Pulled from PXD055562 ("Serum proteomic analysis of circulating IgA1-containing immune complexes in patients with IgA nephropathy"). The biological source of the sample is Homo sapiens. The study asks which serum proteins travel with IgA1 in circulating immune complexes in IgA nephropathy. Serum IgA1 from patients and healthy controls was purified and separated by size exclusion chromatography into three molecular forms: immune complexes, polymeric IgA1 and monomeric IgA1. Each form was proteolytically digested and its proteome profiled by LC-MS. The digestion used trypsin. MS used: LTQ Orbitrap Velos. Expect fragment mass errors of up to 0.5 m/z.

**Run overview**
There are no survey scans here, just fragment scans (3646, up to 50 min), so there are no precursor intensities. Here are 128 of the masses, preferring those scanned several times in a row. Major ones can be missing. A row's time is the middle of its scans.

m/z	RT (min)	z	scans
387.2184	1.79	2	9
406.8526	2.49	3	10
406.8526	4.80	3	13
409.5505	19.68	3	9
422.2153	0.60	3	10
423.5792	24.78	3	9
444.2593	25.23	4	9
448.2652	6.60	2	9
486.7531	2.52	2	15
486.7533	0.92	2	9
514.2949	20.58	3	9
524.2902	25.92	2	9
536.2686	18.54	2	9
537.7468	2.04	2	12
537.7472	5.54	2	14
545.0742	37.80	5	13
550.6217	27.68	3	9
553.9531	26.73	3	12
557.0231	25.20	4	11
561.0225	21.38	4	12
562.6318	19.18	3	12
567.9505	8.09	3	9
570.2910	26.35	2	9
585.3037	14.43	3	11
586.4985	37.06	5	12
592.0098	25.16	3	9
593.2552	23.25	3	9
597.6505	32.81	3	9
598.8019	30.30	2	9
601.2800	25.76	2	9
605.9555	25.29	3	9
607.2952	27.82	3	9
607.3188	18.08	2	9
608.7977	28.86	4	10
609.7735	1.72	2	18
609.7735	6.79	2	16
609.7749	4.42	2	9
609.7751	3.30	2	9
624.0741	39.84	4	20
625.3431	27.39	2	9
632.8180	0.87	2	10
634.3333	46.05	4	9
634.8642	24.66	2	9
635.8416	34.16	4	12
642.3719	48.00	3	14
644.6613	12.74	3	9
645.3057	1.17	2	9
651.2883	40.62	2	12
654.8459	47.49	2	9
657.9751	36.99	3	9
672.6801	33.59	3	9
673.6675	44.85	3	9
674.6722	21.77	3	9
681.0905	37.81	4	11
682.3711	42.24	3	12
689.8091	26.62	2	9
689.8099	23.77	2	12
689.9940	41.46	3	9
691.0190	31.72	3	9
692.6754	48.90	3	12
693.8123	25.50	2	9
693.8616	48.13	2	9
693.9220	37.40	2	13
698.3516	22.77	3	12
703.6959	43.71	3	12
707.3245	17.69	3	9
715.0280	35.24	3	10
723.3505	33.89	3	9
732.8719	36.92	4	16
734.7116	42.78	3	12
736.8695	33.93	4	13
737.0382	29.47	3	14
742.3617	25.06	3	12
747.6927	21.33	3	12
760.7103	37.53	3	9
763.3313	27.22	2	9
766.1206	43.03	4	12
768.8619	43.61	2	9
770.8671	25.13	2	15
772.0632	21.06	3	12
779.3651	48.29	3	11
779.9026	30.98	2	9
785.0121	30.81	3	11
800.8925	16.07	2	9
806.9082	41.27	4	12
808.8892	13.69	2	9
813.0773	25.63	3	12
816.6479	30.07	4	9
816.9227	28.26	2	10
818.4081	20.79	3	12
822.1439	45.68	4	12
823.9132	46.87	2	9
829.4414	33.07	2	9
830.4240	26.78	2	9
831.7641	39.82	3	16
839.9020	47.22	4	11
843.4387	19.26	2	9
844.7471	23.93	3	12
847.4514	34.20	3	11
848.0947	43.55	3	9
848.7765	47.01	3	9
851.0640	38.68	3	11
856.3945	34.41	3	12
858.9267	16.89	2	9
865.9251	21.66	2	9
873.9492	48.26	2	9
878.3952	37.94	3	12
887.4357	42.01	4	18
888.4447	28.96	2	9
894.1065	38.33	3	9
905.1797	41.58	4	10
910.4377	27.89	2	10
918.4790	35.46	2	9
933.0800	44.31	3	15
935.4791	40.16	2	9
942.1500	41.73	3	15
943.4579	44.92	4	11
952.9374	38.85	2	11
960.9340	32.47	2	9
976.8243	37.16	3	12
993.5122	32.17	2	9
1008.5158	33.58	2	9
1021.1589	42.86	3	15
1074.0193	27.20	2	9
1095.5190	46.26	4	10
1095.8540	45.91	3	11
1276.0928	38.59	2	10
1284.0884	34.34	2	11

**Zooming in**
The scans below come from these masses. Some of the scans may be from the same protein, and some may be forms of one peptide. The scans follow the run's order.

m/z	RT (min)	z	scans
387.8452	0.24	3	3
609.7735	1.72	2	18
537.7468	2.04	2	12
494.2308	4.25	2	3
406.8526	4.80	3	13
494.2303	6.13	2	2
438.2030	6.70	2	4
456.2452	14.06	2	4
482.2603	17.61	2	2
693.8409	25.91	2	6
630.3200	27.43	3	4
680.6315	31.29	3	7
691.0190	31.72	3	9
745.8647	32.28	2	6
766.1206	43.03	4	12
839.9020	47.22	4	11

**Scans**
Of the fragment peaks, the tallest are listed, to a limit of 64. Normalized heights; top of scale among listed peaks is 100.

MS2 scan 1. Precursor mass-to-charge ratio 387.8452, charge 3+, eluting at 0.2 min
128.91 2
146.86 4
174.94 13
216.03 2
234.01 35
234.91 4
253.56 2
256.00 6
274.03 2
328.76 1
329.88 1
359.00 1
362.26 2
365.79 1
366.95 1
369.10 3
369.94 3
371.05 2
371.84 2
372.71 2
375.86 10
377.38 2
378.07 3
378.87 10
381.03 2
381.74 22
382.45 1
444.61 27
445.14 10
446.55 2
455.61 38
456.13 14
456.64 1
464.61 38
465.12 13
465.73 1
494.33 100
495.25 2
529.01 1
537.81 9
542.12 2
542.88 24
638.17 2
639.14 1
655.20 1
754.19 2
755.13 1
Peptide: SSVIHCDADSK
Confidence in the match: high, 99%
Protein: C4b-binding protein alpha chain (C4BPA, P04003)
Ion assignments: y1-H2O at 128.91, b2 at 174.94, y2-H2O at 216.03, y2 at 234.01, b3-H2O at 256.00, b3 at 274.03, b4-H2O at 369.10, b7^2 at 371.84, prec-H2O^3 at 381.74, y8^2 at 444.61, b9-H2O^2 at 455.61, b9^2 at 464.61, y9^2 at 494.33, y10^2 at 537.81

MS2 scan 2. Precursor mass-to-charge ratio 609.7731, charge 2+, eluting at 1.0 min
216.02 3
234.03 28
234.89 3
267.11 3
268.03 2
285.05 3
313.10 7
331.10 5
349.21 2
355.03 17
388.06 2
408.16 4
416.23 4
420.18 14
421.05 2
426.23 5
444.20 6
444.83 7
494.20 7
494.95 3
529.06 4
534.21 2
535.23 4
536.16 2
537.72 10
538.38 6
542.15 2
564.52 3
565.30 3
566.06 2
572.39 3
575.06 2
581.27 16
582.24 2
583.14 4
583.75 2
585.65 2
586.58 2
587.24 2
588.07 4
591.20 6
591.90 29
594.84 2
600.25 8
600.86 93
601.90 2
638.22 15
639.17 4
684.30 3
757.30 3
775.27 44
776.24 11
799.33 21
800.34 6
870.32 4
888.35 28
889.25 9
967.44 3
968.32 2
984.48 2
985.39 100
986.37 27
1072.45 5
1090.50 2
Relative to scan 1, this peptide measures about 57.02 Da heavier. The peaks in common include that scan's y2, y8^2, y9^2 and y10^2.
Peptide: GSSVIHCDADSK
Confidence in the match: high, 99%
Protein: C4b-binding protein alpha chain (C4BPA, P04003)
Ion assignments: y2-H2O at 216.02, y2 at 234.03, b4-H2O at 313.10, y3 at 349.21, a5 at 416.23, y4 at 420.18, y4 M+1 at 421.05, b5-H2O at 426.23, b5 at 444.20, y8^2 at 444.83, y9^2 at 494.20, y5 at 535.23, y10^2 at 537.72, b6 at 581.27, b6 M+1 at 582.24, prec-H2O^2 at 600.86, y6 at 638.22, y6 M+1 at 639.17, b7 at 684.30, y7-H2O at 757.30, y7 at 775.27, y7 M+1 at 776.24, b8 at 799.33, b8 M+1 at 800.34, y8 at 888.35, y8 M+1 at 889.25, b10-H2O at 967.44, b10 at 985.39, b10 M+1 at 986.37, b11 at 1072.45

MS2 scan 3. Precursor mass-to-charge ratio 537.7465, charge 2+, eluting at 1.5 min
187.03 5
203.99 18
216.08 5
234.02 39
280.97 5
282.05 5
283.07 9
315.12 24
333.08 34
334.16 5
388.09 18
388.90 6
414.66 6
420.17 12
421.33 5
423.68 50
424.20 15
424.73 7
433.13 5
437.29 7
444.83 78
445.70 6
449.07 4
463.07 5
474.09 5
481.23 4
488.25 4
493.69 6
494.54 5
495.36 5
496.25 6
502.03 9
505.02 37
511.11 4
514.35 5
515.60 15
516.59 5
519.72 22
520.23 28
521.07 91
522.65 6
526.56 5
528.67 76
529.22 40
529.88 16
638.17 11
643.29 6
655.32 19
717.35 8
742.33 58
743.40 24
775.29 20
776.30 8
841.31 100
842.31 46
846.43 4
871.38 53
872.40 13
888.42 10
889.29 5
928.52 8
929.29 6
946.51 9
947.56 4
Compared with scan 1, this peptide measures about 87.04 Da lighter. Shared peaks include that scan's y2 and y8^2. Shifted by that mass: that scan's b3 to 187.03 (b2 here).
Peptide: SVIHCDADSK
Confidence in the match: high, 99%
Protein: C4b-binding protein alpha chain (C4BPA, P04003)
Ion assignments: b2 at 187.03, y2-H2O at 216.08, y2 at 234.02, y7^2 at 388.09, y4 at 420.17, y4 M+1 at 421.33, b4 at 437.29, y8^2 at 444.83, prec-H2O^2 at 528.67, y6 at 638.17, b6 at 655.32, y7 at 775.29, y7 M+1 at 776.30, b8 at 841.31, b8 M+1 at 842.31, y8 at 888.42, y8 M+1 at 889.29

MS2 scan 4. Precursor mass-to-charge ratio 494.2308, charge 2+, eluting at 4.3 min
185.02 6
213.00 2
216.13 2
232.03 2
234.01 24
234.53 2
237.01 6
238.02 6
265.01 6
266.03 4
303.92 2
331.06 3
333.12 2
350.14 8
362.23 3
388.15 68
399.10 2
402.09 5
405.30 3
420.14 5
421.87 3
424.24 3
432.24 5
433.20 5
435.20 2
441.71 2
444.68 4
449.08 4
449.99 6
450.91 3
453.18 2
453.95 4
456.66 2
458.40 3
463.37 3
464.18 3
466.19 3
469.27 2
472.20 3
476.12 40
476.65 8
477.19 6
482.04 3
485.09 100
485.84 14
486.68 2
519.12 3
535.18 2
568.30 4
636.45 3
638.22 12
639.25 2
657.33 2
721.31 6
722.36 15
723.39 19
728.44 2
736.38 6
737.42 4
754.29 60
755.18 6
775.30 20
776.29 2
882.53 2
Relative to scan 3, this peptide measures about 87.03 Da lighter. The peaks in common include scan 3's y2, y4, y6, y7 and y7^2. Shifted by that mass: scan 3's b4 to 350.14 (b3 here), b6 to 568.30 (b5 here), b8 to 754.29 (b7 here).
Peptide: VIHCDADSK
Confidence in the match: high, 99%
Protein: C4b-binding protein alpha chain (C4BPA, P04003)
Ion assignments: a2 at 185.02, y2-H2O at 216.13, y2 at 234.01, b3 at 350.14, y7^2 at 388.15, y4-H2O at 402.09, y4 at 420.14, b4-H2O at 435.20, b4 at 453.18, prec-H2O^2 at 485.09, y5 at 535.18, b5 at 568.30, y6 at 638.22, b6 at 639.25, b7 at 754.29, b7 M+1 at 755.18, y7 at 775.30, y7 M+1 at 776.29

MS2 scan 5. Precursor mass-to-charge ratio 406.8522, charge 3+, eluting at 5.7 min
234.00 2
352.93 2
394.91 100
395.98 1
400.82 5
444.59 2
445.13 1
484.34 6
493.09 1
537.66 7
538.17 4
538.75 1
Peptide: GSSVIHCDADSK
Confidence in the match: fairly high, 90%
Protein: C4b-binding protein alpha chain (C4BPA, P04003)
Ion assignments: y2 at 234.00, b10-H2O^2 at 484.34, y10^2 at 537.66

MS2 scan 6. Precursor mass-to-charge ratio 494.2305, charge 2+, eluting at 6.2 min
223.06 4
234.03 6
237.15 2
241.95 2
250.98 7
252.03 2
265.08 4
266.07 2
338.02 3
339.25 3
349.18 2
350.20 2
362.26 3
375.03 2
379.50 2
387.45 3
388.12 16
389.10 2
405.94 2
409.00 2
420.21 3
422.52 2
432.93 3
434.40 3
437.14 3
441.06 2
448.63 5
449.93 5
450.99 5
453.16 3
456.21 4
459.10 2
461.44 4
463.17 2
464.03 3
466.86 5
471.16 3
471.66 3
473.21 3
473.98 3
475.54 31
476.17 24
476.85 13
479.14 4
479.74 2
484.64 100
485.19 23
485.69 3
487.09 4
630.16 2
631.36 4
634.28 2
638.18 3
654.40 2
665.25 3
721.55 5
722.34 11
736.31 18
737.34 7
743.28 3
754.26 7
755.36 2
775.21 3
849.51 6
The same precursor as scan 4, but 2 min later. Recurring here: that scan's b4, b7, y2, y4, y6, y7 and y7^2.
Peptide: VIHCDADSK
Confidence in the match: high, 99%
Protein: C4b-binding protein alpha chain (C4BPA, P04003)
Ion assignments: y2 at 234.03, y3 at 349.18, y7^2 at 388.12, y4 at 420.21, b4 at 453.16, prec-H2O^2 at 485.19, y6 at 638.18, b7-H2O at 736.31, b7-H2O M+1 at 737.34, b7 at 754.26, b7 M+1 at 755.36, y7 at 775.21

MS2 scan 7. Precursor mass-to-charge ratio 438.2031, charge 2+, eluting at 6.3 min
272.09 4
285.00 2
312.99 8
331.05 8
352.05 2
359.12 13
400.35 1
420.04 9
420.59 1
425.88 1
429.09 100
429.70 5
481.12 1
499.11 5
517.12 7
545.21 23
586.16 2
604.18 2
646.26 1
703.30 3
Peptide: GDGTWSPR
Confidence in the match: high, 99%
Protein: C4b-binding protein alpha chain (C4BPA, P04003)
Ion assignments: y2 at 272.09, b4-H2O at 312.99, b4 at 331.05, y6^2 at 352.05, y3 at 359.12, prec-H2O^2 at 429.09, b5-H2O at 499.11, b5 at 517.12, y4 at 545.21, b6-H2O at 586.16, b6 at 604.18, y6 at 703.30

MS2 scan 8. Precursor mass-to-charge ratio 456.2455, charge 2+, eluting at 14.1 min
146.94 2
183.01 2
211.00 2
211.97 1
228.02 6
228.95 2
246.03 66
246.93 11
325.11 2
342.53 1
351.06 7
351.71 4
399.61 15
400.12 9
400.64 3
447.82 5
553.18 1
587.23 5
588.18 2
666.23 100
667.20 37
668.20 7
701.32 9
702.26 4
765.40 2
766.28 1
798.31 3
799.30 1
Peptide: LPNPEDVK
Confidence in the match: high, 98%
Protein: C4b-binding protein alpha chain (C4BPA, P04003)
Ion assignments: a2 at 183.01, b2 at 211.00, y2-H2O at 228.02, y2 at 246.03, b3 at 325.11, y6^2 at 351.06, y7^2 at 399.61, y5 at 587.23, y5 M+1 at 588.18, b6 at 666.23, b6 M+1 at 667.20, y6 at 701.32, y6 M+1 at 702.26, b7 at 765.40, y7 at 798.31, y7 M+1 at 799.30

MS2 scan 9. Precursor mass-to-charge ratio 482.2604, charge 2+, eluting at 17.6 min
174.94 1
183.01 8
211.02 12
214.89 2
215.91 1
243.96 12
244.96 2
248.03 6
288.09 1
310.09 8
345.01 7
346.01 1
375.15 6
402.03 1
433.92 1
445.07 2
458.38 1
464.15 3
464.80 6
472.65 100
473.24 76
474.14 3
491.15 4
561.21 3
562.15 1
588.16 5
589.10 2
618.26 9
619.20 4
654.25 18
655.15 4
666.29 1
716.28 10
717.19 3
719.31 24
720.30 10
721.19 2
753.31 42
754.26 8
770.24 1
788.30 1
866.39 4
Peptide: PLVYGGETK
Confidence in the match: high, 99%
Protein: Immunoglobulin J chain (JCHAIN, P01591)
Ion assignments: a2 at 183.01, b2 at 211.02, y2 at 248.03, b3 at 310.09, y5 at 491.15, y6 at 654.25, y6 M+1 at 655.15, b7 at 716.28, b7 M+1 at 717.19, y7 at 753.31, y7 M+1 at 754.26, y8 at 866.39

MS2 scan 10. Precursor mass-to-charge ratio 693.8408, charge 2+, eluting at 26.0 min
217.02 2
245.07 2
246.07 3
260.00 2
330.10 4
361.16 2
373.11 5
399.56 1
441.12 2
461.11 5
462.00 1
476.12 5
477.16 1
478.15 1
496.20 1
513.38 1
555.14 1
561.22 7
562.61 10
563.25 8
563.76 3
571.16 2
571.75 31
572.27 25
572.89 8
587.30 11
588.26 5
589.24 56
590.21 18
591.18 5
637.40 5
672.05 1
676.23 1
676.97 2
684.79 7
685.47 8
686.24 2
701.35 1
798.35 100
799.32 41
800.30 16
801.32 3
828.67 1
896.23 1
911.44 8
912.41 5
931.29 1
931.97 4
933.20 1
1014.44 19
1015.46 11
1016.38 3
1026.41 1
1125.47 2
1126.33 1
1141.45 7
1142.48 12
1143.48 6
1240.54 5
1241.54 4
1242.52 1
Relative to scan 8, the neutral mass is about 475.19 Da heavier. Shared peaks include that scan's y2, y5 and y7. Shifted by that mass, divided by the ion's charge: that scan's b6 to 1141.45 (b10 here), b7 to 1240.54 (b11 here), y7^2 to 637.40 (y11^2 here).
Peptide: LMQCLPNPEDVK
Confidence in the match: high, 99%
Protein: C4b-binding protein alpha chain (C4BPA, P04003)
Ion assignments: y2 at 246.07, y3 at 361.16, b3 at 373.11, b4 at 476.12, b4 M+1 at 477.16, a5 at 561.22, y10-H2O^2 or y10-NH3^2 at 563.25, y10^2 at 571.75, y5 at 587.30, y5 M+1 at 588.26, b5 at 589.24, b5 M+1 at 590.21, y11^2 at 637.40, prec-H2O^2 at 684.79, y7 at 798.35, y7 M+1 at 799.32, y8 at 911.44, y8 M+1 at 912.41, y9 at 1014.44, y9 M+1 at 1015.46, b9 at 1026.41, b10 at 1141.45, y10 at 1142.48, y10 M+1 at 1143.48, b11 at 1240.54, b11 M+1 at 1241.54

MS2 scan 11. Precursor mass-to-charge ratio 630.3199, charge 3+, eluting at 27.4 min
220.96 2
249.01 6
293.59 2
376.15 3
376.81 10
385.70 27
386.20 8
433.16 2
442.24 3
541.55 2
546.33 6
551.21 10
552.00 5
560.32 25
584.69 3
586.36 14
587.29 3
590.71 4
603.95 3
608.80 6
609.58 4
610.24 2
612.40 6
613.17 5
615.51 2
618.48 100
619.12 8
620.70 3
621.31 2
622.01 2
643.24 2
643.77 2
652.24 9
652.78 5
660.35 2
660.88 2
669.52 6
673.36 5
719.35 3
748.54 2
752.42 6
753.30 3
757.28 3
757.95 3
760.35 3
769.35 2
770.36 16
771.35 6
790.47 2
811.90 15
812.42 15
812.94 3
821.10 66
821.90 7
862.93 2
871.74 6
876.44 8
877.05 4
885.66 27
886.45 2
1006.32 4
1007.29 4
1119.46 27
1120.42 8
Peptide: FTCTVTHTDLPSPLKQT
Confidence in the match: high, 99%
Protein: Immunoglobulin heavy constant mu (IGHM, P01871) (or a close relative)
Ion assignments: b2 at 249.01, y3 at 376.15, y7^2 at 385.70, y8^2 at 442.24, b10-H2O^2 at 551.21, b10^2 at 560.32, y5 at 586.36, y5 M+1 at 587.29, b11^2 at 608.80, y11^2 at 618.48, b12^2 at 652.24, y12^2 at 669.52, y6 at 673.36, y7-H2O at 752.42, y7-H2O M+1 at 753.30, b14^2 at 757.28, y7 at 770.36, y7 M+1 at 771.35, y15-H2O^2 at 811.90, y15^2 at 821.10, b16^2 at 885.66, b9 at 1006.32, b10 at 1119.46, b10 M+1 at 1120.42

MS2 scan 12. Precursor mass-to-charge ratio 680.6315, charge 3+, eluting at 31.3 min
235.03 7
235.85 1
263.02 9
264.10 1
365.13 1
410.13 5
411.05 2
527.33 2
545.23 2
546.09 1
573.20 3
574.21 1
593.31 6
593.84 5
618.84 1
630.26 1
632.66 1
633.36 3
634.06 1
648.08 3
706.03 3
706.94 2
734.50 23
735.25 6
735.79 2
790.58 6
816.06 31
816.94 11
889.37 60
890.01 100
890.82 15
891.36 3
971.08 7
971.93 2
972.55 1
Peptide: VYFYGDEISFSCHETSR
Confidence in the match: high, 99%
Protein: C4b-binding protein alpha chain (C4BPA, P04003)
Ion assignments: a2 at 235.03, b2 at 263.02, b3 at 410.13, b3 M+1 at 411.05, a4 at 545.23, b4 at 573.20, b4 M+1 at 574.21, y15^3 at 593.31, y13^2 at 734.50, y14^2 at 816.06, y15^2 at 889.37, b15^2 at 890.01, y16^2 at 971.08

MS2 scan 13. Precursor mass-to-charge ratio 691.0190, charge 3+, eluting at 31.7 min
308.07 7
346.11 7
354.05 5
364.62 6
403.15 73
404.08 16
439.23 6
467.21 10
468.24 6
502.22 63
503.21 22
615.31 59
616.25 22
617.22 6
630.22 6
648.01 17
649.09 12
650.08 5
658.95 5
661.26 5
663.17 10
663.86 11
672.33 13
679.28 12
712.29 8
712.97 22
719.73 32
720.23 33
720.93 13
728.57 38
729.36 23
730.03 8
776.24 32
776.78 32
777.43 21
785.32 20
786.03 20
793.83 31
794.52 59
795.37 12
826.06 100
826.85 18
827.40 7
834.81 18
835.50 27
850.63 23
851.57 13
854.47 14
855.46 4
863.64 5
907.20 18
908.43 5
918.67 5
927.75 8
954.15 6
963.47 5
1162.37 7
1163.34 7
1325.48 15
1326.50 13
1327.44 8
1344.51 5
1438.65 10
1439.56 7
Peptide: EEIIYECDKGYILVGQAK
Confidence in the match: high, 99%
Protein: C4b-binding protein alpha chain (C4BPA, P04003)
Ion assignments: y6^2 at 308.07, y3 at 346.11, y7^2 at 364.62, y4 at 403.15, y4 M+1 at 404.08, b4-H2O at 467.21, y5 at 502.22, y5 M+1 at 503.21, y6 at 615.31, y6 M+1 at 616.25, b5-H2O at 630.22, y12^2 or y17^3 at 648.01, b11-H2O^2 at 663.17, b11^2 at 672.33, y13^2 at 712.29, b12-H2O^2 at 719.73, y7 at 728.57, b13-H2O^2 at 776.24, y14^2 at 793.83, b14-H2O^2 at 826.06, b14^2 at 834.81, y15^2 at 850.63, b15-H2O^2 at 854.47, b15^2 at 863.64, y16^2 at 907.20, b16^2 at 927.75, b17-H2O^2 at 954.15, b10-H2O at 1162.37, b10-NH3 at 1163.34, b11-H2O at 1325.48, b11-H2O M+1 at 1326.50, b12-H2O at 1438.65

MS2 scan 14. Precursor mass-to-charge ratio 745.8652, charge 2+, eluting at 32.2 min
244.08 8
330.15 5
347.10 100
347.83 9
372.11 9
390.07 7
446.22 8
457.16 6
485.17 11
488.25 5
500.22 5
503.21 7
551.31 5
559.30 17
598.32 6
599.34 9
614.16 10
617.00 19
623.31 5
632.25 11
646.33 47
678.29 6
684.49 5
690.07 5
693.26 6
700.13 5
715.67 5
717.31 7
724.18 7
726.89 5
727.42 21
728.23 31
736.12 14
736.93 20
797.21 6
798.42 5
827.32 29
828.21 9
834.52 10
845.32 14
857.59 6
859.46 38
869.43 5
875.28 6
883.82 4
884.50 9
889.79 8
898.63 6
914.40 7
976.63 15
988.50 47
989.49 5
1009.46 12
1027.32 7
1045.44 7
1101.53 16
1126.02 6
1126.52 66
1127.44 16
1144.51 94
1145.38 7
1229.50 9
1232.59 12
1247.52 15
Peptide: LEM[+15.9949]IAMENPADLK
Confidence in the match: fairly high, 90%
Protein: Ubiquitin-protein ligase E3A (UBE3A, Q05086)
Ion assignments: b3-H2O at 372.11, b3 at 390.07, y4 at 446.22, b4-H2O at 485.17, b4 at 503.21, y10^2 at 551.31, prec-H2O^2 at 736.93, b7 at 834.52, y9 at 988.50, y9 M+1 at 989.49, b9-H2O at 1027.32, b9 at 1045.44, y10 at 1101.53

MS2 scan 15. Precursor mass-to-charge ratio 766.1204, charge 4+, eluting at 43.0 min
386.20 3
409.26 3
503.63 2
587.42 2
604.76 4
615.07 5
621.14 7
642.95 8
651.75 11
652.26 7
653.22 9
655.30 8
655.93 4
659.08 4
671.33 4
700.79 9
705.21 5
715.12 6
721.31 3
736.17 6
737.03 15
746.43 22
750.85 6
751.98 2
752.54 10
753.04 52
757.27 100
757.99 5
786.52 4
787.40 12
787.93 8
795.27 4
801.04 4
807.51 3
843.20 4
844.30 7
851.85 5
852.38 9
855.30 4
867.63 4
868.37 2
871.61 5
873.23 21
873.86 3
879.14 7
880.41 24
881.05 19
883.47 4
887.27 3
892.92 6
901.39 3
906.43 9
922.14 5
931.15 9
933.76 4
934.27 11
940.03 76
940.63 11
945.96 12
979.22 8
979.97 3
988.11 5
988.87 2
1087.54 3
Peptide: ILTVSEEEWNTGETYTCVVAHEALPNR
Confidence in the match: high, 99%
Protein: Immunoglobulin heavy constant mu (IGHM, P01871)
Ion assignments: y3 at 386.20, b4-H2O at 409.26, y12^2 at 655.30, y13^2 at 737.03, y14^2 at 787.40, y15^2 at 852.38, y16^2 at 880.41, b8-H2O at 883.47, b8 at 901.39, y17^2 at 931.15, y25-H2O^3 at 940.03, y25^3 at 945.96, b17^2 or y18-H2O^2 at 979.22, y18^2 at 988.11

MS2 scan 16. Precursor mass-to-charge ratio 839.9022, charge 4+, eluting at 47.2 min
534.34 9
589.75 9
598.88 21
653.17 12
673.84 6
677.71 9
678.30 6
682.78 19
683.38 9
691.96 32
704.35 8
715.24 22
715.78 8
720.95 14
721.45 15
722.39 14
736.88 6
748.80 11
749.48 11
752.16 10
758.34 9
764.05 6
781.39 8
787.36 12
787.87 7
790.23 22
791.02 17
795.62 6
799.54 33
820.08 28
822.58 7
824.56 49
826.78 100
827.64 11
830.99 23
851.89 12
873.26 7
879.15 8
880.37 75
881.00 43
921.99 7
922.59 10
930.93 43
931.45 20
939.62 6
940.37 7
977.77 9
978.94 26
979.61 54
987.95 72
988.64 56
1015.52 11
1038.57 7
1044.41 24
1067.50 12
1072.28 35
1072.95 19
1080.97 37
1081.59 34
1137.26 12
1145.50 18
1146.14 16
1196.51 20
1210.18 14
Against scan 15, the neutral mass is about 295.13 Da heavier. Shared peaks include that scan's y13^2, y14^2, y15^2, y16^2, y17^2 and y18^2. Shifted by that mass: scan 15's b8 to 1196.51 (b11 here).
Peptide: AHSILTVSEEEWNTGETYTCVVAHEALPNR
Confidence in the match: fairly high, 90%
Protein: Immunoglobulin heavy constant mu (IGHM, P01871)
Ion assignments: b10^2 at 534.34, b11^2 at 598.88, b12^2 at 691.96, b7-H2O at 704.35, y13^2 at 736.88, b13^2 at 748.80, a8 at 781.39, y14^2 at 787.36, b14^2 at 799.54, y15^2 at 851.89, y23^3 at 879.15, y16^2 at 880.37, y17-H2O^2 at 921.99, y17^2 at 930.93, y18^2 at 987.95, b10 at 1067.50, y19^2 at 1080.97, y20^2 at 1145.50, b11 at 1196.51, y21^2 at 1210.18

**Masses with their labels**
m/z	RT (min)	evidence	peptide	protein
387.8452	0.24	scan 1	SSVIHCDADSK	C4BPA
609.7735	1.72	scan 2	GSSVIHCDADSK	C4BPA
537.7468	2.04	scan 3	SVIHCDADSK	C4BPA
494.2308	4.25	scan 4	VIHCDADSK	C4BPA
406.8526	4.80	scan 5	GSSVIHCDADSK	C4BPA
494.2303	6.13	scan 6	VIHCDADSK	C4BPA
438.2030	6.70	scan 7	GDGTWSPR	C4BPA
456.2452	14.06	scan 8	LPNPEDVK	C4BPA
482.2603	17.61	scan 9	PLVYGGETK	JCHAIN
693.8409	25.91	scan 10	LMQCLPNPEDVK	C4BPA
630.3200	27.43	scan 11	FTCTVTHTDLPSPLKQT	IGHM (or a close relative)
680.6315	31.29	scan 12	VYFYGDEISFSCHETSR	C4BPA
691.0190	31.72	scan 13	EEIIYECDKGYILVGQAK	C4BPA
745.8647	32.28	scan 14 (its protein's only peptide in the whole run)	LEM[+15.9949]IAMENPADLK	UBE3A (rests on one peptide)
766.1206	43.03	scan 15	ILTVSEEEWNTGETYTCVVAHEALPNR	IGHM
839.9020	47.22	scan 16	AHSILTVSEEEWNTGETYTCVVAHEALPNR	IGHM

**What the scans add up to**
- Scans 1, 2, 3, 4, 5, 6, 7, 8, 10, 12 and 13: 9 peptides of C4b-binding protein alpha chain (C4BPA, P04003). These scans cover residues 275-286, 388-404, 411-418, 448-465 and 555-566 of its 597 residues.
- Scans 11, 15 and 16: 3 peptides of Immunoglobulin heavy constant mu (IGHM, P01871). These scans cover residues 301-317 and 394-423 of its 474 residues. 1 of the peptides could also come from a close relative.